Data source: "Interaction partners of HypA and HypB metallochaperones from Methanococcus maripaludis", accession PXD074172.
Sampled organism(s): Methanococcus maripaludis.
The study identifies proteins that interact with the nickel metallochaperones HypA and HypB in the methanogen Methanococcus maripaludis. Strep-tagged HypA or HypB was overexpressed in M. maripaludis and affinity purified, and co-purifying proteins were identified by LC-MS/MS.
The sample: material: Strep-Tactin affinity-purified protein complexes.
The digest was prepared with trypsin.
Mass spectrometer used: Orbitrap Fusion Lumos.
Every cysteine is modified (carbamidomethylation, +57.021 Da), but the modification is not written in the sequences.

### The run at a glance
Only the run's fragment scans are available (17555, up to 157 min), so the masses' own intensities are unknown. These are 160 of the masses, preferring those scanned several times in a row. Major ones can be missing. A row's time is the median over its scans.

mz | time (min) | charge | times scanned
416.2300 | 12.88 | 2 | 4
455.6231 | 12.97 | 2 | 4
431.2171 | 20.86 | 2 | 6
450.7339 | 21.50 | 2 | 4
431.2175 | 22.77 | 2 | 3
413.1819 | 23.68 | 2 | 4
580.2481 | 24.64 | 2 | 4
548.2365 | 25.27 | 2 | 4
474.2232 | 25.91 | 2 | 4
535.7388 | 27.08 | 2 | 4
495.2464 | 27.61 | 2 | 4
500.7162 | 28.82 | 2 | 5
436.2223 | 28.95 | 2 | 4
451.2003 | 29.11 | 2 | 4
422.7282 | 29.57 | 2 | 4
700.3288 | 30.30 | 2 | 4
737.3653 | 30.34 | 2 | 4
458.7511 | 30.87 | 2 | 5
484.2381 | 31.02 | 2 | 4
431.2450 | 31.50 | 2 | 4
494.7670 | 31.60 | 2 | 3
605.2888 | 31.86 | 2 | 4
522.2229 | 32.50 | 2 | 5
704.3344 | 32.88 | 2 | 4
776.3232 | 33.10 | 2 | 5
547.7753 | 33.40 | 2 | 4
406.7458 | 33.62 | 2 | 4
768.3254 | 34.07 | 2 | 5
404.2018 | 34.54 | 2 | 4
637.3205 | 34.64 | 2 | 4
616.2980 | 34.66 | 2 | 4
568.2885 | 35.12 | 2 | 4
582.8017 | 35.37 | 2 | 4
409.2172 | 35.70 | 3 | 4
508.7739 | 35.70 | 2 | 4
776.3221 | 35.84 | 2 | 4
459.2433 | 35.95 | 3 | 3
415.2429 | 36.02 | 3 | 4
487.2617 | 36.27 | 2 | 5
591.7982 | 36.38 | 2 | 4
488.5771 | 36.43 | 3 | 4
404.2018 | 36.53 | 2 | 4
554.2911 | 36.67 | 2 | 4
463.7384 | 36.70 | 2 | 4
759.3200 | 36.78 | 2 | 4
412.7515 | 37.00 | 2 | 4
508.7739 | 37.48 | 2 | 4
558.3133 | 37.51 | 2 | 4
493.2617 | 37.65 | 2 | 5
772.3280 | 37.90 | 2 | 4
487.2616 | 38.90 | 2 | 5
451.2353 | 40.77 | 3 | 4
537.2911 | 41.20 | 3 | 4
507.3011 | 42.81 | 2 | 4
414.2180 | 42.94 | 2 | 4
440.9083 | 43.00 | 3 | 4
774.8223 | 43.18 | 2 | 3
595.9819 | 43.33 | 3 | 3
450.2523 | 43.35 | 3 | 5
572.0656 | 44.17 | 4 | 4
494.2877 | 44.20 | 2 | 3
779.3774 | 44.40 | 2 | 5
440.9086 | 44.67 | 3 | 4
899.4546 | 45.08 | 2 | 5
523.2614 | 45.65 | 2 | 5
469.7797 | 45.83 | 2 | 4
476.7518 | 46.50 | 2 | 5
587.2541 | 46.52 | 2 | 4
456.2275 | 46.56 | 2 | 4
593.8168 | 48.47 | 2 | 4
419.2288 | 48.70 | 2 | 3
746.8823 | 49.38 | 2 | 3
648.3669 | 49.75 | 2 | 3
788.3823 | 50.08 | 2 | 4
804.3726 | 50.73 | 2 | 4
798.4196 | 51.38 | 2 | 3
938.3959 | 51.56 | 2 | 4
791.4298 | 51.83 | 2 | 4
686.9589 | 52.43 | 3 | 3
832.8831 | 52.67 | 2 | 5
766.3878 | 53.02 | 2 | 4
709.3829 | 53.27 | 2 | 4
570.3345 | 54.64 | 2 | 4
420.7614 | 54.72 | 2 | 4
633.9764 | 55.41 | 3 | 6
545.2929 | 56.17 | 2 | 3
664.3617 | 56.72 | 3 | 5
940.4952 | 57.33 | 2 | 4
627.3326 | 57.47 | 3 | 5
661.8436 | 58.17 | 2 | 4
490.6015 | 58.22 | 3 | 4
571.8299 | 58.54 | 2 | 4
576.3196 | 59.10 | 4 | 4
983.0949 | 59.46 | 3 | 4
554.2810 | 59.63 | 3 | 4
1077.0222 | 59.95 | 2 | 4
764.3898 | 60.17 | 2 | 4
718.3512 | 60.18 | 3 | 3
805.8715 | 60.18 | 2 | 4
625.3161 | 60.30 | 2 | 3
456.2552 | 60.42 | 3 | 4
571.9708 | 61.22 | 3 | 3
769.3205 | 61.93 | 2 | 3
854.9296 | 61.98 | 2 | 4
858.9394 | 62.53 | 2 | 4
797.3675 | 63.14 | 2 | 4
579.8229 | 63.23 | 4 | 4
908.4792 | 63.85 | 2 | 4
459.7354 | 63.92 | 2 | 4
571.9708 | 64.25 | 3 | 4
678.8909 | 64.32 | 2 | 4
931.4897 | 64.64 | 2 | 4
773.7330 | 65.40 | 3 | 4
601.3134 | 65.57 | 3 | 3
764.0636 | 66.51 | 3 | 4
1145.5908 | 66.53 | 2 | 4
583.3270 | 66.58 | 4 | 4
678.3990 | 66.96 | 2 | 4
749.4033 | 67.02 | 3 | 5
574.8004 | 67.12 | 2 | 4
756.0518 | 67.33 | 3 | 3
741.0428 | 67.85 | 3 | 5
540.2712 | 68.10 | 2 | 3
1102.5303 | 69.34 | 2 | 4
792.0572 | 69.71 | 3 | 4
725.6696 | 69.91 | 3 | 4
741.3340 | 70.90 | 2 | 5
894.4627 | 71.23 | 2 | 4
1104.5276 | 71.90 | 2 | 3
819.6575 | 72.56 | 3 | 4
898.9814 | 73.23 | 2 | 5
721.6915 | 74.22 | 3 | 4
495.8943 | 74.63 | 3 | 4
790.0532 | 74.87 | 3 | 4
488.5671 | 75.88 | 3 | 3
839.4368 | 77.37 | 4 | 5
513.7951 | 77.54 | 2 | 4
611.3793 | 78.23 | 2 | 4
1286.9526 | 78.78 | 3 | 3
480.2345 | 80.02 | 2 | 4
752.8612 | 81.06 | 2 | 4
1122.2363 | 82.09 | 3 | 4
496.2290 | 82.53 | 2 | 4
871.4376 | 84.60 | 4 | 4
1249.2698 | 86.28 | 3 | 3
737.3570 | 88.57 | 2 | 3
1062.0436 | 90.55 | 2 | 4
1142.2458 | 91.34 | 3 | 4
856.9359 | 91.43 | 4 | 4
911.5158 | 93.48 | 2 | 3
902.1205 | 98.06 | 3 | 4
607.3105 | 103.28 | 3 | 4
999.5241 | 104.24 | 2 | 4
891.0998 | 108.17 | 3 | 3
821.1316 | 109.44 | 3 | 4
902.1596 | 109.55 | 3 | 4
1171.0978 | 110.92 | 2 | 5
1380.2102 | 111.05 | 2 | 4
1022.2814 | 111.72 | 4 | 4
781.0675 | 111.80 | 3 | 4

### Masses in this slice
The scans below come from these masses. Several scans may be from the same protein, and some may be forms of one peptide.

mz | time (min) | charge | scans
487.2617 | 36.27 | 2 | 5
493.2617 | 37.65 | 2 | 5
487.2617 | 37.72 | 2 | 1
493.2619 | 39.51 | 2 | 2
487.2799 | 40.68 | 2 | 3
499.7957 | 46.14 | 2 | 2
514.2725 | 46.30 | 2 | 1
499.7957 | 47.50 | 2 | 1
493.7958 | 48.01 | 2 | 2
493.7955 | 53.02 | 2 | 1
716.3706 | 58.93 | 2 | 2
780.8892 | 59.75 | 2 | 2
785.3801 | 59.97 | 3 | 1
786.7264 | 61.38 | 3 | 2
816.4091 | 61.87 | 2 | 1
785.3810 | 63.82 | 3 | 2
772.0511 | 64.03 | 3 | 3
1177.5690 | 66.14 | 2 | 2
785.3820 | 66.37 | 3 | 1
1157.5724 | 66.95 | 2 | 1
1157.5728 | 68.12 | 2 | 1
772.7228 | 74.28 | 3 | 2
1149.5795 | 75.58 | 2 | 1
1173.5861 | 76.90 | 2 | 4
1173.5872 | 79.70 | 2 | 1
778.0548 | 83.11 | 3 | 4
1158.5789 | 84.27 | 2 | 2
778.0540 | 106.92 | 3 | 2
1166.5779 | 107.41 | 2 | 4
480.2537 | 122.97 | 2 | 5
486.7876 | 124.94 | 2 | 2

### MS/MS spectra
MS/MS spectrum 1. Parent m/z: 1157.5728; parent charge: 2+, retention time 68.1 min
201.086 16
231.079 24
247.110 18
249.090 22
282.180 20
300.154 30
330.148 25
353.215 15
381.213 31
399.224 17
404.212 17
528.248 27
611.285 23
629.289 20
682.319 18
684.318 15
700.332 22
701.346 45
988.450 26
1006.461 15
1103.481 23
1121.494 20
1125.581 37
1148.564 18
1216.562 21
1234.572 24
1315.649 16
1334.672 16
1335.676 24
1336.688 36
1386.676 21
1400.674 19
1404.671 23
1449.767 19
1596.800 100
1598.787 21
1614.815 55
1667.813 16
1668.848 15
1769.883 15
Top candidate: unknown

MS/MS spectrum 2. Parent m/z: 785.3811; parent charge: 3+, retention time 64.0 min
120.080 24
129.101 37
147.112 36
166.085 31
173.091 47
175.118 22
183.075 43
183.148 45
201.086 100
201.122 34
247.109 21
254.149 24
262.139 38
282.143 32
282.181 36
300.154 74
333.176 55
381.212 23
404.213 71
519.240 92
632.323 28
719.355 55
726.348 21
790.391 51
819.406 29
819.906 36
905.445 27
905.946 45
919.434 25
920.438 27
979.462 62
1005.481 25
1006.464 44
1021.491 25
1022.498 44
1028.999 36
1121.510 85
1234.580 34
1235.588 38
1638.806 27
Top candidate: no peptide assigned

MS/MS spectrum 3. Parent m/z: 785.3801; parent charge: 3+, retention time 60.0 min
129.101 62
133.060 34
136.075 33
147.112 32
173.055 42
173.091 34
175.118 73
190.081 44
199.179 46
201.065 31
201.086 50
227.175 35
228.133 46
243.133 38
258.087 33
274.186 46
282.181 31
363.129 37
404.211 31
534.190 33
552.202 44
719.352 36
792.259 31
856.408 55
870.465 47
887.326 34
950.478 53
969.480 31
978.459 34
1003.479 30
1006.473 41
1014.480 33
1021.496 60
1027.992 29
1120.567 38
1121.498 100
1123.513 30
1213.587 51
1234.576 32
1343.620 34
Top candidate: unidentified

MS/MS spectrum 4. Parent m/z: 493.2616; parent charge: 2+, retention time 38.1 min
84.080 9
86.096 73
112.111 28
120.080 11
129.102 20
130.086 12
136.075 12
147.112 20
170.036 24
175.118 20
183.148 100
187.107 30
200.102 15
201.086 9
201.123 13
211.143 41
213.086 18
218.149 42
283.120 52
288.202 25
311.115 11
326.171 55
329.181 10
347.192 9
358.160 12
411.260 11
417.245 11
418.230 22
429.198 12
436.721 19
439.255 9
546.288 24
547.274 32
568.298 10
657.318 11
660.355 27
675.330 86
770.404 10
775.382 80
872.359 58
Top candidate: (+26.02)-LADIEAEAK [85%]; alternatively something unlisted [15%]
Source protein: S-layer protein (slp, Q6M088)
Fragment ions: 84.080 (imm(K-NH3)), 86.096 (imm(L/I)), 112.111 (a1), 129.102 (y1-H2O), 130.086 (y1-NH3), 147.112 (y1), 183.148 (a2), 201.086 (EA internal), 201.123 (y2-NH3), 211.143 (b2), 218.149 (y2), 326.171 (b3), 329.181 (y3-H2O), 347.192 (y3), 358.160 (DIE internal), 411.260 (a4), 418.230 (y4), 429.198 (ADIE internal), 439.255 (b4), 547.274 (y5), 568.298 (b5), 660.355 (y6), 775.382 (y7)

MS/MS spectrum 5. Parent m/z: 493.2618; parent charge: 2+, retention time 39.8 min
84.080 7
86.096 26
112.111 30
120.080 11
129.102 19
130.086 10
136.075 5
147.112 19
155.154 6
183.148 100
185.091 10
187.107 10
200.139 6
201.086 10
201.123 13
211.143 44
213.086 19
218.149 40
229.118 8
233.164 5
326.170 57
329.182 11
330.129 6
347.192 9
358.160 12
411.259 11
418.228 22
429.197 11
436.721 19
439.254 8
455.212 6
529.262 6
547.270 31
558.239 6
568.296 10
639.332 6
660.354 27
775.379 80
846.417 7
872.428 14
Same precursor as scan 4, but 2 min later. The peaks in common include scan 4's b5, y1, y2, y3, y4, y5, y6 and y7.
Top candidate: (+26.02)-LADIEAEAK [85%]; alternatively something unlisted [15%]
Source protein: S-layer protein (slp, Q6M088)
Fragment ions: 84.080 (imm(K-NH3)), 86.096 (imm(L/I)), 112.111 (a1), 129.102 (y1-H2O), 130.086 (y1-NH3), 147.112 (y1), 183.148 (a2), 200.139 (y2-H2O), 201.086 (EA internal), 201.123 (y2-NH3), 211.143 (b2), 218.149 (y2), 229.118 (DI internal), 326.170 (b3), 329.182 (y3-H2O), 330.129 (EAE internal), 347.192 (y3), 358.160 (DIE internal), 411.259 (a4), 418.228 (y4), 429.197 (ADIE internal), 439.254 (b4), 529.262 (y5-H2O), 547.270 (y5), 568.296 (b5), 639.332 (b6), 660.354 (y6), 775.379 (y7), 846.417 (y8)

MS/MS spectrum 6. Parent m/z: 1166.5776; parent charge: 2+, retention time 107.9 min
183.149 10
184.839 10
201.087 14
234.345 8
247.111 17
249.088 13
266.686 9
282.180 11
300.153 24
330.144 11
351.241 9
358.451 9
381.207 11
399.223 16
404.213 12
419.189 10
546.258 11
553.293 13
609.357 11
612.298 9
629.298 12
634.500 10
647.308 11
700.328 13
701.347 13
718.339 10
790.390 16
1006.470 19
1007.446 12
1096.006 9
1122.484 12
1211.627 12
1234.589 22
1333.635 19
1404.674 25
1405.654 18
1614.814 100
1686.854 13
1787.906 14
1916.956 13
Top candidate: EAVVM(+15.99)TAPIAVLDSEASLDAADK [99%]
Source protein: S-layer protein (slp, Q6M088)
Fragment ions: 201.087 (b2), 247.111 (VM(+15.99) internal), 249.088 (M(+15.99)T internal), 282.180 (API internal), 300.153 (b3), 381.207 (b4-H2O), 399.223 (b4), 404.213 (y4), 546.258 (b5), 609.357 (PIAVLD internal), 629.298 (b6-H2O), 647.308 (b6), 700.328 (b7-H2O), 701.347 (y7-H2O), 718.339 (b7), 790.390 (y8), 1006.470 (y10), 1234.589 (y12), 1333.635 (y13), 1404.674 (y14), 1614.814 (y16)

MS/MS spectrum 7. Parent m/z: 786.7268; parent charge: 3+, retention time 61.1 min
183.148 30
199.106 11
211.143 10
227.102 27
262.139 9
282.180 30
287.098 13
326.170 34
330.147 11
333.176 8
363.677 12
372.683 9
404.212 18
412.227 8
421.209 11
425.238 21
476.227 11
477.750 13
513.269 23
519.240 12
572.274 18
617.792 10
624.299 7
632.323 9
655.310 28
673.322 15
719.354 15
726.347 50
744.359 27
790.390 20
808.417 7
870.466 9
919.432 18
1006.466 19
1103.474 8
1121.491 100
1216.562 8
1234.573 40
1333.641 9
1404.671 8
Relative to scan 6, the neutral mass is about 26.02 Da heavier. The peaks in common include that scan's y4, y8, y10, y12, y13 and y14. Moved by the same mass: scan 6's b2 to 227.102, b3 to 326.170, b4 to 425.238, b5 to 572.274, b6 to 673.322.
Top candidate: (+26.02)-EAVVM(+15.99)TAPIAVLDSEASLDAADK [90%]
Source protein: S-layer protein (slp, Q6M088)
Fragment ions: 183.148 (PI-CO internal), 199.106 (a2), 211.143 (PI internal), 227.102 (b2), 262.139 (y2), 282.180 (API internal), 326.170 (b3), 333.176 (y3), 404.212 (y4), 425.238 (b4), 519.240 (y5), 572.274 (b5), 617.792 (y12++), 632.323 (y6), 655.310 (b6-H2O), 673.322 (b6), 719.354 (y7), 726.347 (b7-H2O), 744.359 (b7), 790.390 (y8), 919.432 (y9), 1006.466 (y10), 1103.474 (y11-H2O), 1121.491 (y11), 1216.562 (y12-H2O), 1234.573 (y12), 1333.641 (y13), 1404.671 (y14)

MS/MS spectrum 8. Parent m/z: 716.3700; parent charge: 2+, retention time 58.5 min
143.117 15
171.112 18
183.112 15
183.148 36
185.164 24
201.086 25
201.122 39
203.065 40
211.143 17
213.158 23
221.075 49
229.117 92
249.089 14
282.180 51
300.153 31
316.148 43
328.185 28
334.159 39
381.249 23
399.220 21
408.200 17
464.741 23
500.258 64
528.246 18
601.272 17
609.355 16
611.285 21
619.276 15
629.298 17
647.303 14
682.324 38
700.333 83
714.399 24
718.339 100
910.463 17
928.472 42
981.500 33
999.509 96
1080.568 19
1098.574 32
Against scan 6, the neutral mass is about 900.42 Da lighter. The peaks in common include scan 6's b2, b3, b4, b6 and b7. Moved by the same mass: that scan's y16 to 714.399 (y7 here).
Top candidate: EAVVM(+15.99)TAPIAVLDS [99%]
Source protein: S-layer protein (slp, Q6M088)
Fragment ions: 143.117 (AV-CO internal), 171.112 (AV internal), 183.148 (PI-CO internal), 185.164 (VL-CO internal), 201.086 (b2), 201.122 (LD-CO internal), 203.065 (y2-H2O), 211.143 (PI internal), 213.158 (VL internal), 221.075 (y2), 229.117 (LD internal), 249.089 (M(+15.99)T internal), 282.180 (API internal), 300.153 (b3), 316.148 (y3-H2O), 328.185 (VLD internal), 334.159 (y3), 381.249 (PIAV internal), 399.220 (b4), 528.246 (b5-H2O), 609.355 (PIAVLD internal), 629.298 (b6-H2O), 647.303 (b6), 700.333 (b7-H2O), 714.399 (y7), 718.339 (b7), 910.463 (b9-H2O), 928.472 (b9), 981.500 (b10-H2O), 999.509 (b10), 1080.568 (b11-H2O), 1098.574 (b11)

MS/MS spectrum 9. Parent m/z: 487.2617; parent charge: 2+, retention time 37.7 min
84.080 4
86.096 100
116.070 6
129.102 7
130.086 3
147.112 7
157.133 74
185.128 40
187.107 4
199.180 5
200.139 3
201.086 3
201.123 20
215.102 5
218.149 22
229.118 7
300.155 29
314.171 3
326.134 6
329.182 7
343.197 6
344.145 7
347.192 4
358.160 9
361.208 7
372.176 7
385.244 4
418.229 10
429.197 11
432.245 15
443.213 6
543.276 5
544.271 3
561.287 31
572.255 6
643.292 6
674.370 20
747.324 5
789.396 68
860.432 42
Top candidate: LADIEAE(+14.02)AK [60%]; alternatively LADIE(+14.02)AEAK [30%]
The peaks do not settle the modification site.
Source protein: S-layer protein (slp, Q6M088)
Fragment ions for the first candidate: 84.080 (imm(K-NH3)), 86.096 (imm(L/I)), 129.102 (y1-H2O), 130.086 (y1-NH3), 147.112 (y1), 157.133 (a2), 185.128 (b2), 187.107 (AE(+14.02)-CO internal), 200.139 (y2-H2O), 201.086 (EA internal), 201.123 (y2-NH3), 215.102 (AE(+14.02) internal), 218.149 (y2), 229.118 (DI internal), 300.155 (b3), 314.171 (IEA internal), 326.134 (EAE(+14.02)-H2O internal), 343.197 (y3-H2O), 344.145 (EAE(+14.02) internal), 358.160 (DIE internal), 361.208 (y3), 429.197 (ADIE internal), 432.245 (y4), 543.276 (y5-H2O), 561.287 (y5), 674.370 (y6), 789.396 (y7), 860.432 (y8)

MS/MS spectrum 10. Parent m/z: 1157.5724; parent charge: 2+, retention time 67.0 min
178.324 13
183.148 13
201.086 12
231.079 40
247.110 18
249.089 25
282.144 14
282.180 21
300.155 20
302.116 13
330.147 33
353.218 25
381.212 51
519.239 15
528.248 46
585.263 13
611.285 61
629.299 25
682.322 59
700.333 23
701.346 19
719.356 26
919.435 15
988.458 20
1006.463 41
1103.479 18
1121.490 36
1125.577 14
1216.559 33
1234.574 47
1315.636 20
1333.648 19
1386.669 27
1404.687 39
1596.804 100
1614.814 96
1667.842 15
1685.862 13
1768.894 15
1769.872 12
Relative to scan 6, this peptide measures about 18.01 Da lighter. Recurring here: that scan's b2, b3, y10, y12, y13, y14 and y16. Moved by the same mass: scan 6's b6 to 629.299, b7 to 700.333.
Top candidate: EAVVM(+15.99)T(-18.01)APIAVLDSEASLDAADK [90%]
Source protein: S-layer protein (slp, Q6M088)
Fragment ions: 201.086 (b2), 231.079 (M(+15.99)T(-18.01) internal), 247.110 (VM(+15.99) internal), 282.144 (b3-H2O), 282.180 (API internal), 300.155 (b3), 302.116 (M(+15.99)T(-18.01)A internal), 330.147 (VM(+15.99)T(-18.01) internal), 353.218 (APIA internal), 381.212 (b4-H2O), 519.239 (y5), 528.248 (b5-H2O), 611.285 (b6-H2O), 629.299 (b6), 682.322 (b7-H2O), 700.333 (b7), 701.346 (y7-H2O), 719.356 (y7), 919.435 (y9), 988.458 (y10-H2O), 1006.463 (y10), 1103.479 (y11-H2O), 1121.490 (y11), 1125.577 (precursor-CH4SO++), 1216.559 (y12-H2O), 1234.574 (y12), 1315.636 (y13-H2O), 1333.648 (y13), 1386.669 (y14-H2O), 1404.687 (y14), 1596.804 (y16-H2O), 1614.814 (y16), 1667.842 (y17-H2O), 1685.862 (y17), 1768.894 (y18)

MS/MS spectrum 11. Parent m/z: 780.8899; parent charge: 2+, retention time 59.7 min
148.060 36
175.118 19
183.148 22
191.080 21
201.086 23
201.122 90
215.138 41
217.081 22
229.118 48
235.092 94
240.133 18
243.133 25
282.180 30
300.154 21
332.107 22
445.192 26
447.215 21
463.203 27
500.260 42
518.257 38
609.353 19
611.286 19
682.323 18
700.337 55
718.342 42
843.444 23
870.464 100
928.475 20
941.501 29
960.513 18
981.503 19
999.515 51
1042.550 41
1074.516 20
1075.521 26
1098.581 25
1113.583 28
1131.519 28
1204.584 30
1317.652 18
Relative to scan 8, the neutral mass is about 129.04 Da heavier. Shared peaks include scan 8's b2, b3, b7, b9, b10 and b11. Shifted by that mass: scan 8's y3 to 463.203 (y4 here), y7 to 843.444 (y8 here).
Top candidate: EAVVM(+15.99)TAPIAVLDSE [99%]
Source protein: S-layer protein (slp, Q6M088)
Fragment ions: 148.060 (y1), 201.086 (b2), 217.081 (y2-H2O), 235.092 (y2), 282.180 (API internal), 300.154 (b3), 332.107 (y3-H2O), 445.192 (y4-H2O), 463.203 (y4), 700.337 (b7-H2O), 718.342 (b7), 843.444 (y8), 928.475 (b9), 981.503 (b10-H2O), 999.515 (b10), 1098.581 (b11)

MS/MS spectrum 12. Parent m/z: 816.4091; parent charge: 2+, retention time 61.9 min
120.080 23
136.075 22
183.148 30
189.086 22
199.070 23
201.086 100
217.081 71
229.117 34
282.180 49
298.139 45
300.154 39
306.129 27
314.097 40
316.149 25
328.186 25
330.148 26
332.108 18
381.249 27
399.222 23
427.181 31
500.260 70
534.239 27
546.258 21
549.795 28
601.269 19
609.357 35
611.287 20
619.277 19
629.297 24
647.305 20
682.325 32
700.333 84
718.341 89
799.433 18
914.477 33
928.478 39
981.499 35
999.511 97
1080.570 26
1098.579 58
Relative to scan 11, this peptide measures about 71.04 Da heavier. Recurring here: scan 11's b2, b3, b7, b9, b10 and b11. Moved by the same mass: scan 11's y2 to 306.129 (y3 here), y4 to 534.239 (y5 here), y8 to 914.477 (y9 here).
Top candidate: EAVVM(+15.99)TAPIAVLDSEA [99%]
Source protein: S-layer protein (slp, Q6M088)
Fragment ions: 189.086 (SE-CO internal), 199.070 (SE-H2O internal), 201.086 (b2), 217.081 (SE internal), 229.117 (LD internal), 282.180 (API internal), 298.139 (LDS-H2O internal), 300.154 (b3), 306.129 (y3), 314.097 (DSE-H2O internal), 316.149 (LDS internal), 328.186 (VLD internal), 332.108 (DSE internal), 381.249 (PIAV internal), 399.222 (b4), 534.239 (y5), 546.258 (b5), 609.357 (PIAVLD internal), 629.297 (b6-H2O), 647.305 (b6), 700.333 (b7-H2O), 718.341 (b7), 914.477 (y9), 928.478 (b9), 981.499 (b10-H2O), 999.511 (b10), 1080.570 (b11-H2O), 1098.579 (b11)

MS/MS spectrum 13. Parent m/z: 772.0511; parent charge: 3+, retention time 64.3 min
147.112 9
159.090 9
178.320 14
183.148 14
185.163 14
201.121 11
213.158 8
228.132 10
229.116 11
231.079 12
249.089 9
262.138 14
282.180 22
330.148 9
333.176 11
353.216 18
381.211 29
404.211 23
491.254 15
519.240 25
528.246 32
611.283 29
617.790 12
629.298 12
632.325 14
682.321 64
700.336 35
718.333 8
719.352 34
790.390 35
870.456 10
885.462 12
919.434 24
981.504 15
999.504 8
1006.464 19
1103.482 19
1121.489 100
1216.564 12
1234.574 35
Top candidate: unidentified

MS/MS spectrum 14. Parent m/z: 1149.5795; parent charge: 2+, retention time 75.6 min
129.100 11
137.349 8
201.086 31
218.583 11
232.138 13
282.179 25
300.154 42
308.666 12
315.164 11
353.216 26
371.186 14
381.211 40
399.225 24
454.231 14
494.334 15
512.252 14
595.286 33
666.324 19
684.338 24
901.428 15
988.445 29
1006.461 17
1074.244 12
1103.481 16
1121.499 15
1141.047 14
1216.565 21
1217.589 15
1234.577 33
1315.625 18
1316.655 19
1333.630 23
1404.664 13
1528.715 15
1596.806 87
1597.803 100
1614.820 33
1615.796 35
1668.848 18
Top candidate: no confident match

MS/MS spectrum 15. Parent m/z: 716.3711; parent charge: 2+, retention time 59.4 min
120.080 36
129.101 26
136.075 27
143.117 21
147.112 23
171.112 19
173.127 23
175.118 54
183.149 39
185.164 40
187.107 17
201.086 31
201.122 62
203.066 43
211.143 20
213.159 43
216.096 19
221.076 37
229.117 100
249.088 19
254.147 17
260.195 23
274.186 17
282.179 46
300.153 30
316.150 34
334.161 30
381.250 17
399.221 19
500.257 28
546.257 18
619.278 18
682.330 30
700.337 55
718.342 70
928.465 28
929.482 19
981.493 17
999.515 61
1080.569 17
The same precursor as scan 8. Shared peaks include scan 8's b2, b3, b4, b7, b10, y2 and y3.
Top candidate: EAVVM(+15.99)TAPIAVLDS [99%]
Source protein: S-layer protein (slp, Q6M088)
Fragment ions: 201.086 (b2), 203.066 (y2-H2O), 221.076 (y2), 282.179 (API internal), 300.153 (b3), 316.150 (y3-H2O), 334.161 (y3), 381.250 (PIAV internal), 399.221 (b4), 546.257 (b5), 700.337 (b7-H2O), 718.342 (b7), 981.493 (b10-H2O), 999.515 (b10), 1080.569 (b11-H2O)

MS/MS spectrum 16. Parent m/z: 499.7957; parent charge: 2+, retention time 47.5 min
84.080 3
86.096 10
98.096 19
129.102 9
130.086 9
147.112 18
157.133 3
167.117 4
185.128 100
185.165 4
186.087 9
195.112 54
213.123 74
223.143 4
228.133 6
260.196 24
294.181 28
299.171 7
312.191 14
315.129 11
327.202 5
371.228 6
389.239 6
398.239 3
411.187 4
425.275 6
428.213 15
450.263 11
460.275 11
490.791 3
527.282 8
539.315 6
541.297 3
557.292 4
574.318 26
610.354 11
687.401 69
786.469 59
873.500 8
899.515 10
Top candidate: (+26.02)-VSVLNAEIK [85%]; alternatively something unlisted [15%]
Source protein: S-layer protein (slp, Q6M088)
Fragment ions: 84.080 (imm(K-NH3)), 86.096 (imm(L/I)), 98.096 (a1), 129.102 (y1-H2O), 130.086 (y1-NH3), 147.112 (y1), 185.128 (a2), 186.087 (NA internal), 195.112 (b2-H2O), 213.123 (b2), 228.133 (LN internal), 260.196 (y2), 294.181 (b3-H2O), 299.171 (LNA internal), 312.191 (b3), 315.129 (NAE internal), 327.202 (VLN internal), 371.228 (y3-H2O), 389.239 (y3), 398.239 (VLNA internal), 425.275 (b4), 428.213 (LNAE internal), 460.275 (y4), 490.791 (precursor-H2O++), 539.315 (b5), 557.292 (y5-NH3), 574.318 (y5), 610.354 (b6), 687.401 (y6), 786.469 (y7), 873.500 (y8)

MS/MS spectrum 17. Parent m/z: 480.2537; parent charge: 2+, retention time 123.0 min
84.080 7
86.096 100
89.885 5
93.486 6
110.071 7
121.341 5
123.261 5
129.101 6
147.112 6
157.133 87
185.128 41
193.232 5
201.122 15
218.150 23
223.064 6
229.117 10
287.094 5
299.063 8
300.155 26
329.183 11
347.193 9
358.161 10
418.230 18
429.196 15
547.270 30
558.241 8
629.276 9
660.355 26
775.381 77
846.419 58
Against scan 4, this peptide measures about 26.02 Da lighter. Shared peaks include scan 4's y1, y2, y3, y4, y5, y6 and y7. Shifted by that mass: that scan's b2 to 185.128, b3 to 300.155.
Top candidate: LADIEAEAK [99%]
Source protein: S-layer protein (slp, Q6M088)
Fragment ions: 84.080 (imm(K-NH3)), 86.096 (imm(L/I)), 129.101 (y1-H2O), 147.112 (y1), 157.133 (a2), 185.128 (b2), 201.122 (y2-NH3), 218.150 (y2), 229.117 (DI internal), 300.155 (b3), 329.183 (y3-H2O), 347.193 (y3), 358.161 (DIE internal), 418.230 (y4), 429.196 (ADIE internal), 547.270 (y5), 660.355 (y6), 775.381 (y7), 846.419 (y8)

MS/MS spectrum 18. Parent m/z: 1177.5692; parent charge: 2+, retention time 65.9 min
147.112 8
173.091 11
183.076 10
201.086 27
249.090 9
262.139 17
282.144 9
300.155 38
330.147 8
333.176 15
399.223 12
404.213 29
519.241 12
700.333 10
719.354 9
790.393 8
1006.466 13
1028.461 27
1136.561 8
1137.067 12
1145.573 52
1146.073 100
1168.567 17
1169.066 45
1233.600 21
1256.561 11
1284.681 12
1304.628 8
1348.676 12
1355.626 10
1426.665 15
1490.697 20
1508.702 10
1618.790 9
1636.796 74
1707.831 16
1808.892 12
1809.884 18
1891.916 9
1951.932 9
Against scan 6, this peptide measures about 21.98 Da heavier. Recurring here: scan 6's b2, b3, b4, y4, y8 and y10. Moved by the same mass: that scan's y12 to 1256.561, y13 to 1355.626, y14 to 1426.665, y16 to 1636.796.
Top candidate: EAVVM(+15.99)TAPIAVLDSEASLDAADK plus a sodium ion in place of a proton (+21.982 Da), site not determined [90%]
Source protein: S-layer protein (slp, Q6M088)
Fragment ions: 147.112 (y1), 173.091 (a2), 183.076 (b2-H2O), 201.086 (b2), 249.090 (M(+15.99)T internal), 262.139 (y2), 282.144 (b3-H2O), 300.155 (b3), 333.176 (y3), 399.223 (b4), 404.213 (y4), 519.241 (y5), 700.333 (b7-H2O), 719.354 (y7), 790.393 (y8), 1006.466 (y10), 1145.573 (precursor-CH4SO++), 1146.073 (precursor-CH4SO++ isotope), 1168.567 (precursor-H2O++), 1169.066 (precursor-NH3++), 1256.561 (y12), 1284.681 (b13-CH4SO), 1348.676 (b13), 1355.626 (y13), 1426.665 (y14), 1618.790 (y16-H2O), 1636.796 (y16), 1707.831 (y17), 1808.892 (y18), 1809.884 (y18 isotope), 1891.916 (y19-CH4SO)

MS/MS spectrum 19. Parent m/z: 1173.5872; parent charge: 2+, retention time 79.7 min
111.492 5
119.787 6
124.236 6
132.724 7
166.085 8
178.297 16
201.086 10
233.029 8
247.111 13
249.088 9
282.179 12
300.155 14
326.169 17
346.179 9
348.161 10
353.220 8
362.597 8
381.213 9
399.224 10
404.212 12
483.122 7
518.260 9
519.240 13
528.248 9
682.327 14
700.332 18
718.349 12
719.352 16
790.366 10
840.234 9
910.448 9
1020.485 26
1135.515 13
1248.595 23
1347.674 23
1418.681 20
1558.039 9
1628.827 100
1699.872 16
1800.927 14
Against scan 6, this peptide measures about 14.02 Da heavier. Shared peaks include that scan's b2, b3, b4, b7 and y4. Moved by the same mass: that scan's y10 to 1020.485, y12 to 1248.595, y13 to 1347.674, y14 to 1418.681, y16 to 1628.827.
Top candidate: EAVVM(+15.99)TAPIAVLDSE(+14.02)ASLDAADK [85%]; alternatively something unlisted [15%]
Source protein: S-layer protein (slp, Q6M088)
Fragment ions: 201.086 (b2), 247.111 (VM(+15.99) internal), 249.088 (M(+15.99)T internal), 282.179 (API internal), 300.155 (b3), 346.179 (VVM(+15.99) internal), 353.220 (APIA internal), 381.213 (b4-H2O), 399.224 (b4), 404.212 (y4), 519.240 (y5), 528.248 (b5-H2O), 700.332 (b7-H2O), 718.349 (b7), 719.352 (y7), 1020.485 (y10), 1135.515 (y11), 1248.595 (y12), 1347.674 (y13), 1418.681 (y14), 1628.827 (y16), 1699.872 (y17), 1800.927 (y18)

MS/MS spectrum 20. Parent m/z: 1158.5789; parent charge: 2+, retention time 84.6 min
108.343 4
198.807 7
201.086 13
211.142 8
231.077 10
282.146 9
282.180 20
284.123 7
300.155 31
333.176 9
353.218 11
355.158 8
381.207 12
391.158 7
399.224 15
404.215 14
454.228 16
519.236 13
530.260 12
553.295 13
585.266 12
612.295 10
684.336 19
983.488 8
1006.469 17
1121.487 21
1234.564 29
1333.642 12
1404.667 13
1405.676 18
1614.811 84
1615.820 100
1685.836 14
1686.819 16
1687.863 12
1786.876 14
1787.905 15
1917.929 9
Relative to scan 6, the neutral mass is about 16.00 Da lighter. Shared peaks include that scan's b3, b4, y4, y10, y12, y13, y14 and y16. Shifted by that mass: that scan's b5 to 530.260.
Top candidate: EAVVMTAPIAVLDSEASLDAADK [99%]
Source protein: S-layer protein (slp, Q6M088)
Fragment ions: 201.086 (b2), 211.142 (PI internal), 282.146 (b3-H2O), 282.180 (API internal), 300.155 (b3), 333.176 (y3), 353.218 (APIA internal), 381.207 (b4-H2O), 399.224 (b4), 404.215 (y4), 519.236 (y5), 530.260 (b5), 684.336 (b7-H2O), 1006.469 (y10), 1121.487 (y11), 1234.564 (y12), 1333.642 (y13), 1404.667 (y14), 1405.676 (y14 isotope), 1614.811 (y16), 1615.820 (y16 isotope), 1685.836 (y17), 1786.876 (y18), 1917.929 (y19)

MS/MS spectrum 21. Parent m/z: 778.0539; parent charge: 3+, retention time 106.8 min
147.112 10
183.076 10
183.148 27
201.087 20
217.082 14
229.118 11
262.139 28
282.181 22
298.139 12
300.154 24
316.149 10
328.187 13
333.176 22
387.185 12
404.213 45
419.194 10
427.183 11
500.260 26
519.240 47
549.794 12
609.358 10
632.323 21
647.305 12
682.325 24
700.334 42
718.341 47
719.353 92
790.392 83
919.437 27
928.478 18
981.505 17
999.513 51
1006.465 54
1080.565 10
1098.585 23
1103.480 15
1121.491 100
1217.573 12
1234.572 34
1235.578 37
The same neutral mass as scan 6, in a different charge state. The peaks in common include scan 6's b2, b3, b6, b7, y4, y8, y10 and y12.
Top candidate: EAVVM(+15.99)TAPIAVLDSEASLDAADK [99%]
Source protein: S-layer protein (slp, Q6M088)
Fragment ions: 147.112 (y1), 183.076 (b2-H2O), 201.087 (b2), 217.082 (SE internal), 229.118 (LD internal), 262.139 (y2), 282.181 (API internal), 300.154 (b3), 316.149 (y3-NH3), 328.187 (VLD internal), 333.176 (y3), 387.185 (y4-NH3), 404.213 (y4), 419.194 (VM(+15.99)TA internal), 519.240 (y5), 609.358 (PIAVLD internal), 632.323 (y6), 647.305 (b6), 700.334 (b7-H2O), 718.341 (b7), 719.353 (y7), 790.392 (y8), 919.437 (y9), 928.478 (b9), 981.505 (b10-H2O), 999.513 (b10), 1006.465 (y10), 1080.565 (b11-H2O), 1098.585 (b11), 1103.480 (y11-H2O), 1121.491 (y11), 1234.572 (y12), 1235.578 (y12 isotope)

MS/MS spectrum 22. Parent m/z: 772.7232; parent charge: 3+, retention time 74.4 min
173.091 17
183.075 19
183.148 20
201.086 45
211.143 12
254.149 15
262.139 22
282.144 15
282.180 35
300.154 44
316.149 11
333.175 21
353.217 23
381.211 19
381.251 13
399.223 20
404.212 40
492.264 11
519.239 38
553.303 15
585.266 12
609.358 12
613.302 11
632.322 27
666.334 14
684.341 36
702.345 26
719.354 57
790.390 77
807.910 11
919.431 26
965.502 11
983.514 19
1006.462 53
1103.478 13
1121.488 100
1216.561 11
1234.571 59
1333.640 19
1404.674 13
The same neutral mass as scan 20, at another charge, but 10 min earlier. The peaks in common include scan 20's y3, y4, y5, y10, y11, y12, y13 and y14.
Top candidate: EAVVMTAPIAVLDSEASLDAADK [99%]
Source protein: S-layer protein (slp, Q6M088)
Fragment ions: 173.091 (a2), 183.075 (b2-H2O), 183.148 (PI-CO internal), 201.086 (b2), 211.143 (PI internal), 262.139 (y2), 282.144 (b3-H2O), 282.180 (API internal), 300.154 (b3), 316.149 (y3-NH3), 333.175 (y3), 353.217 (APIA internal), 381.211 (b4-H2O), 399.223 (b4), 404.212 (y4), 519.239 (y5), 609.358 (PIAVLD internal), 613.302 (b6-H2O), 632.322 (y6), 684.341 (b7-H2O), 702.345 (b7), 719.354 (y7), 790.390 (y8), 807.910 (y16++), 919.431 (y9), 965.502 (b10-H2O), 983.514 (b10), 1006.462 (y10), 1103.478 (y11-H2O), 1121.488 (y11), 1216.561 (y12-H2O), 1234.571 (y12), 1333.640 (y13), 1404.674 (y14)

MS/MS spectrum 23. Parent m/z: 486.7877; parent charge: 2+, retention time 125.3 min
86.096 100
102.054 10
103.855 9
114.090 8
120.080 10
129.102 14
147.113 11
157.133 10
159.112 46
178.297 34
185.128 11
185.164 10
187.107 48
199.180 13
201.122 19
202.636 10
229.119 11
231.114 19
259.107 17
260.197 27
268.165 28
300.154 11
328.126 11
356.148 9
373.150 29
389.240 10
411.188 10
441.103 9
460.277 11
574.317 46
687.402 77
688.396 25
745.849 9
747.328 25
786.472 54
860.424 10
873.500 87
Relative to scan 16, this peptide measures about 26.02 Da lighter. Recurring here: scan 16's y1, y2, y3, y4, y5, y6, y7 and y8. Shifted by that mass: that scan's b2 to 187.107.
Top candidate: VSVLNAEIK [99%]
Source protein: S-layer protein (slp, Q6M088)
Fragment ions: 86.096 (imm(L/I)), 102.054 (imm(E)), 129.102 (y1-H2O), 147.113 (y1), 159.112 (a2), 187.107 (b2), 260.197 (y2), 268.165 (b3-H2O), 389.240 (y3), 460.277 (y4), 574.317 (y5), 687.402 (y6), 786.472 (y7), 873.500 (y8)

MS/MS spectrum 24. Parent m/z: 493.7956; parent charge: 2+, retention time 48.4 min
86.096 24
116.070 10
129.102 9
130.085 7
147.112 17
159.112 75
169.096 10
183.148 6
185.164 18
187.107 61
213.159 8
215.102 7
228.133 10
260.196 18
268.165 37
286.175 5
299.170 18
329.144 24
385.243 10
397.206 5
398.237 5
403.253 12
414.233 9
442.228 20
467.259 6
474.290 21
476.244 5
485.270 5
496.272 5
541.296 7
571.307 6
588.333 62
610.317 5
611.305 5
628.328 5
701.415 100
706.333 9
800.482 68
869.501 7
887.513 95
Against scan 23, this peptide measures about 14.02 Da heavier. Shared peaks include that scan's b2, y1 and y2. Moved by the same mass: scan 23's y3 to 403.253, y4 to 474.290, y5 to 588.333, y6 to 701.415, y7 to 800.482.
Top candidate: VSVLNAE(+14.02)IK [90%]
Source protein: S-layer protein (slp, Q6M088)
Fragment ions: 86.096 (imm(L/I)), 129.102 (y1-H2O), 130.085 (y1-NH3), 147.112 (y1), 159.112 (a2), 169.096 (b2-H2O), 185.164 (VL-CO internal), 187.107 (b2), 213.159 (VL internal), 215.102 (AE(+14.02) internal), 228.133 (LN internal), 260.196 (y2), 268.165 (b3-H2O), 286.175 (b3), 299.170 (LNA internal), 329.144 (NAE(+14.02) internal), 385.243 (y3-H2O), 398.237 (VLNA internal), 403.253 (y3), 414.233 (SVLN internal), 442.228 (LNAE(+14.02) internal), 474.290 (y4), 496.272 (b5-NH3), 571.307 (y5-NH3), 588.333 (y5), 701.415 (y6), 800.482 (y7), 869.501 (y8-H2O), 887.513 (y8)

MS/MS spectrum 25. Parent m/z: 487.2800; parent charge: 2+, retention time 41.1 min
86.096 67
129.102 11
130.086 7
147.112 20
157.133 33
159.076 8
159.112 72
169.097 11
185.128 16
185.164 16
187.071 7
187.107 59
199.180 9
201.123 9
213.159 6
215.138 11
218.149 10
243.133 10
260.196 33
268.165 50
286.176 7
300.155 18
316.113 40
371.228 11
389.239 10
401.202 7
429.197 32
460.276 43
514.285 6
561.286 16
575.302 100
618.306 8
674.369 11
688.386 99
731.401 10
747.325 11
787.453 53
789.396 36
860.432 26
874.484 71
Compared with scan 23, the neutral mass is about 0.98 Da heavier. The peaks in common include scan 23's b2, y1, y2, y3 and y4. Shifted by that mass: scan 23's y5 to 575.302, y6 to 688.386, y7 to 787.453, y8 to 874.484.
Top candidate: VSVLN(+0.98)AEIK [99%]
Source protein: S-layer protein (slp, Q6M088)
Fragment ions: 86.096 (imm(L/I)), 129.102 (y1-H2O), 130.086 (y1-NH3), 147.112 (y1), 159.076 (N(+0.98)A-CO internal), 159.112 (a2), 169.097 (b2-H2O), 185.164 (VL-CO internal), 187.071 (N(+0.98)A internal), 187.107 (b2), 213.159 (VL internal), 215.138 (EI-CO internal), 243.133 (EI internal), 260.196 (y2), 268.165 (b3-H2O), 286.176 (b3), 300.155 (LN(+0.98)A internal), 316.113 (N(+0.98)AE internal), 371.228 (y3-H2O), 389.239 (y3), 429.197 (LN(+0.98)AE internal), 460.276 (y4), 514.285 (b5), 575.302 (y5), 688.386 (y6), 787.453 (y7), 874.484 (y8)

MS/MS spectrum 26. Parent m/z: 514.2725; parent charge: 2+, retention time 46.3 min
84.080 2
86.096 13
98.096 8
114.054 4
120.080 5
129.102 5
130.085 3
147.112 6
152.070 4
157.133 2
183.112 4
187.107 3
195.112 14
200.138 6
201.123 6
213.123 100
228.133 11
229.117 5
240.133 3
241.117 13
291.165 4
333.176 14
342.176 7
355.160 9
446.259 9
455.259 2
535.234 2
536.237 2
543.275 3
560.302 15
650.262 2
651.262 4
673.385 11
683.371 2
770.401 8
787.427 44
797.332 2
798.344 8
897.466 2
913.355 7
Top candidate: (+26.02)-DVNINIGEK [80%]; alternatively something unlisted [20%]
Source protein: S-layer protein (slp, Q6M088), if the peptide is right
Fragment ions: 84.080 (imm(K-NH3)), 86.096 (imm(L/I)), 114.054 (a1), 129.102 (y1-H2O), 130.085 (y1-NH3), 147.112 (y1), 200.138 (NI-CO internal), 213.123 (a2), 228.133 (NI internal), 241.117 (b2), 333.176 (y3), 342.176 (NIN internal), 355.160 (b3), 446.259 (y4), 455.259 (NINI internal), 543.275 (y5-NH3), 560.302 (y5), 673.385 (y6), 770.401 (y7-NH3), 787.427 (y7)

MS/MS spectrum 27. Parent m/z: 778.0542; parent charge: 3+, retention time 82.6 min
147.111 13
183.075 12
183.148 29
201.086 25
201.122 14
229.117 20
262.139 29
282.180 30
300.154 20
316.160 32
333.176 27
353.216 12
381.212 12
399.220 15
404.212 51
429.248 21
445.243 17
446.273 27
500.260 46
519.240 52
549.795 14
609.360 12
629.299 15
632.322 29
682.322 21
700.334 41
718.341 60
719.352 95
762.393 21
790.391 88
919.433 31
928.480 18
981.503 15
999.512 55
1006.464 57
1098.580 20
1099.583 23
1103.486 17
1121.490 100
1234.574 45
Same neutral mass as scan 6, at another charge, but 25 min earlier. Recurring here: scan 6's b2, b3, b4, b7, y4, y8, y10 and y12.
Top candidate: EAVVM(+15.99)TAPIAVLDSEASLDAADK [99%]
Source protein: S-layer protein (slp, Q6M088)
Fragment ions: 147.111 (y1), 183.075 (b2-H2O), 201.086 (b2), 201.122 (SL internal), 229.117 (LD internal), 262.139 (y2), 282.180 (API internal), 300.154 (b3), 333.176 (y3), 353.216 (APIA internal), 381.212 (b4-H2O), 399.220 (b4), 404.212 (y4), 519.240 (y5), 609.360 (PIAVLD internal), 629.299 (b6-H2O), 632.322 (y6), 700.334 (b7-H2O), 718.341 (b7), 719.352 (y7), 790.391 (y8), 919.433 (y9), 928.480 (b9), 981.503 (b10-H2O), 999.512 (b10), 1006.464 (y10), 1098.580 (b11), 1099.583 (b11 isotope), 1103.486 (y11-H2O), 1121.490 (y11), 1234.574 (y12)

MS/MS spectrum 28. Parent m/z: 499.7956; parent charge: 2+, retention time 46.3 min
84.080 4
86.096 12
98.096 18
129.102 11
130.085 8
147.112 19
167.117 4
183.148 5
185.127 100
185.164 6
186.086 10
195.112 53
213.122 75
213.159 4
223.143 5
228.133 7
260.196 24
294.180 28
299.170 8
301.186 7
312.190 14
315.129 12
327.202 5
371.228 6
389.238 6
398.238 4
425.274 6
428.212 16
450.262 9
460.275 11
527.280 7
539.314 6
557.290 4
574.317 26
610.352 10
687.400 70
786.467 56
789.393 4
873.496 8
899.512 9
The same precursor as scan 16. Recurring here: scan 16's y1, y2, y3, y4, y5, y6, y7 and y8.
Top candidate: (+26.02)-VSVLNAEIK [85%]; alternatively something unlisted [15%]
Source protein: S-layer protein (slp, Q6M088)
Fragment ions: 84.080 (imm(K-NH3)), 86.096 (imm(L/I)), 98.096 (a1), 129.102 (y1-H2O), 130.085 (y1-NH3), 147.112 (y1), 185.127 (a2), 185.164 (VL-CO internal), 186.086 (NA internal), 195.112 (b2-H2O), 213.122 (b2), 213.159 (VL internal), 228.133 (LN internal), 260.196 (y2), 294.180 (b3-H2O), 299.170 (LNA internal), 312.190 (b3), 315.129 (NAE internal), 327.202 (VLN internal), 371.228 (y3-H2O), 389.238 (y3), 398.238 (VLNA internal), 425.274 (b4), 428.212 (LNAE internal), 460.275 (y4), 539.314 (b5), 557.290 (y5-NH3), 574.317 (y5), 610.352 (b6), 687.400 (y6), 786.467 (y7), 873.496 (y8)

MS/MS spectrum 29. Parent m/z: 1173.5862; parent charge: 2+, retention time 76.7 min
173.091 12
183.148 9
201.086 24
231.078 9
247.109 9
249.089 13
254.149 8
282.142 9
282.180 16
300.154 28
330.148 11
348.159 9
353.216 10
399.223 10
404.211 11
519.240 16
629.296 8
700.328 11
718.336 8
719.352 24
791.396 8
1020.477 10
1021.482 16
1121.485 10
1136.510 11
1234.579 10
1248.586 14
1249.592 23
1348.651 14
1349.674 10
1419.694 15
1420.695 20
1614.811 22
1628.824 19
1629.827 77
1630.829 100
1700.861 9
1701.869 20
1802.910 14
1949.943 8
Top candidate: EAVVM(+15.99)TAPIAVLDSE(+14.02)ASLDAADK [35%]; alternatively something unlisted [65%]
Source protein: S-layer protein (slp, Q6M088), if the peptide is right
Fragment ions: 173.091 (a2), 201.086 (b2), 282.142 (b3-H2O), 282.180 (API internal), 300.154 (b3), 330.148 (VM(+15.99)T-H2O internal), 348.159 (VM(+15.99)T internal), 353.216 (APIA internal), 399.223 (b4), 404.211 (y4), 519.240 (y5), 629.296 (b6-H2O), 700.328 (b7-H2O), 718.336 (b7), 719.352 (y7), 1020.477 (y10), 1248.586 (y12), 1628.824 (y16)

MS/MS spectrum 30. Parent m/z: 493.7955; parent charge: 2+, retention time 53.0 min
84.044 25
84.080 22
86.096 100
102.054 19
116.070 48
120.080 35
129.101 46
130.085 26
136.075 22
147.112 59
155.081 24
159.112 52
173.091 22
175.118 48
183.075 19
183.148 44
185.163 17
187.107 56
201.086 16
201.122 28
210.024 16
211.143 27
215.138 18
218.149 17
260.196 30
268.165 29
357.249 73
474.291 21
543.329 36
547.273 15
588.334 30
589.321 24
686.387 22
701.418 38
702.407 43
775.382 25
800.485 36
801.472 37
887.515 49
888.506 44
The same precursor as scan 24, but 5 min later. The peaks in common include that scan's b2, y1, y2, y4, y5, y6, y7 and y8.
Top candidate: VSVLNAE(+14.02)IK [90%]
Source protein: S-layer protein (slp, Q6M088)
Fragment ions: 84.080 (imm(K-NH3)), 86.096 (imm(L/I)), 129.101 (y1-H2O), 130.085 (y1-NH3), 147.112 (y1), 159.112 (a2), 187.107 (b2), 260.196 (y2), 268.165 (b3-H2O), 474.291 (y4), 588.334 (y5), 701.418 (y6), 800.485 (y7), 887.515 (y8)

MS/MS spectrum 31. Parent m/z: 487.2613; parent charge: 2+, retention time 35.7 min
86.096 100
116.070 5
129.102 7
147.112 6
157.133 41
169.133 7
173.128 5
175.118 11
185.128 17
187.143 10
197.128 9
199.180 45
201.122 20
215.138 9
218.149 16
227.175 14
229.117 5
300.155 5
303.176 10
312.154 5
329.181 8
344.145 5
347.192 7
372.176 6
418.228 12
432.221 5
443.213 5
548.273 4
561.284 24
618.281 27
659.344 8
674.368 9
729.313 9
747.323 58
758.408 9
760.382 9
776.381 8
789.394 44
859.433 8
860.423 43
Relative to scan 17, this peptide measures about 14.02 Da heavier. Recurring here: scan 17's b2, b3, y1, y2, y3 and y4. Shifted by that mass: that scan's y5 to 561.284, y6 to 674.368, y7 to 789.394.
Top candidate: LADIE(+14.02)AEAK [90%]
Source protein: S-layer protein (slp, Q6M088)
Fragment ions: 86.096 (imm(L/I)), 129.102 (y1-H2O), 147.112 (y1), 157.133 (a2), 185.128 (b2), 201.122 (y2-NH3), 218.149 (y2), 229.117 (DI internal), 300.155 (b3), 329.181 (y3-H2O), 344.145 (E(+14.02)AE internal), 347.192 (y3), 372.176 (DIE(+14.02) internal), 418.228 (y4), 443.213 (ADIE(+14.02) internal), 561.284 (y5), 674.368 (y6), 789.394 (y7)

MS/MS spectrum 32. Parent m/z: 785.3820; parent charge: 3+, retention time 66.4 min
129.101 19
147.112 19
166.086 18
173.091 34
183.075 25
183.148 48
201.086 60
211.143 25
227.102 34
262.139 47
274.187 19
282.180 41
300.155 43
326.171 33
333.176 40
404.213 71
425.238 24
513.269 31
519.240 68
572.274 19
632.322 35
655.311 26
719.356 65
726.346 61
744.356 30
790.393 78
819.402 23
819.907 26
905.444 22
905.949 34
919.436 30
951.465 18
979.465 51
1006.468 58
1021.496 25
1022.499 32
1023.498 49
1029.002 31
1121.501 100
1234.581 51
Top candidate: no reliable match

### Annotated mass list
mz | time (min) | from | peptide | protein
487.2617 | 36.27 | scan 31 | LADIE(+14.02)AEAK | slp
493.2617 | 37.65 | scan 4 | (+26.02)-LADIEAEAK | slp
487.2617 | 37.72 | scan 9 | LADIEAE(+14.02)AK (site uncertain) | slp
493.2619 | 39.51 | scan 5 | (+26.02)-LADIEAEAK | slp
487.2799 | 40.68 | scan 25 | VSVLN(+0.98)AEIK | slp
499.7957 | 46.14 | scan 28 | (+26.02)-VSVLNAEIK | slp
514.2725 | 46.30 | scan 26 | (+26.02)-DVNINIGEK (uncertain) | slp, if the peptide is right
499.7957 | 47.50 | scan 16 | (+26.02)-VSVLNAEIK | slp
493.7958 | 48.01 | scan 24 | VSVLNAE(+14.02)IK | slp
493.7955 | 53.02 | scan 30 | VSVLNAE(+14.02)IK | slp
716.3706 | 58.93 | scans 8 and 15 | EAVVM(+15.99)TAPIAVLDS | slp
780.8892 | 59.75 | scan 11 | EAVVM(+15.99)TAPIAVLDSE | slp
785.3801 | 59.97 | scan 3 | no label | -
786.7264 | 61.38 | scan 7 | (+26.02)-EAVVM(+15.99)TAPIAVLDSEASLDAADK | slp
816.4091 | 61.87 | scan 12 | EAVVM(+15.99)TAPIAVLDSEA | slp
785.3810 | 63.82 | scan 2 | no label | -
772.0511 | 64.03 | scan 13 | no label | -
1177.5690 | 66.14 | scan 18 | EAVVM(+15.99)TAPIAVLDSEASLDAADK + a sodium ion in place of a proton (+21.982 Da) (site open) | slp
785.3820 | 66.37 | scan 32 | no label | -
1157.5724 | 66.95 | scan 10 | EAVVM(+15.99)T(-18.01)APIAVLDSEASLDAADK | slp
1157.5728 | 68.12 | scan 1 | no label | -
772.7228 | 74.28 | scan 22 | EAVVMTAPIAVLDSEASLDAADK | slp
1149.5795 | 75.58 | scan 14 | no label | -
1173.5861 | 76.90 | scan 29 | EAVVM(+15.99)TAPIAVLDSE(+14.02)ASLDAADK (only a guess) | slp, if the peptide is right
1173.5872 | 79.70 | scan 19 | EAVVM(+15.99)TAPIAVLDSE(+14.02)ASLDAADK | slp
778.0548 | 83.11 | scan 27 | EAVVM(+15.99)TAPIAVLDSEASLDAADK | slp
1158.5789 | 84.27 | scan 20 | EAVVMTAPIAVLDSEASLDAADK | slp
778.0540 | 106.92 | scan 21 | EAVVM(+15.99)TAPIAVLDSEASLDAADK | slp
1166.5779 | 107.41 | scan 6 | EAVVM(+15.99)TAPIAVLDSEASLDAADK | slp
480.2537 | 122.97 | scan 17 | LADIEAEAK | slp
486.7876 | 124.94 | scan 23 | VSVLNAEIK | slp

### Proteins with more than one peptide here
- Scans 4, 5, 6, 7, 8, 9, 10, 11, 12, 15, 16, 17, 18, 19, 20, 21, 22, 23, 24, 25, 27, 28, 30 and 31: 6 peptides of S-layer protein (slp, Q6M088). These scans cover residues 468-508 of its 575 residues. Scans 26 and 29 may belong here too.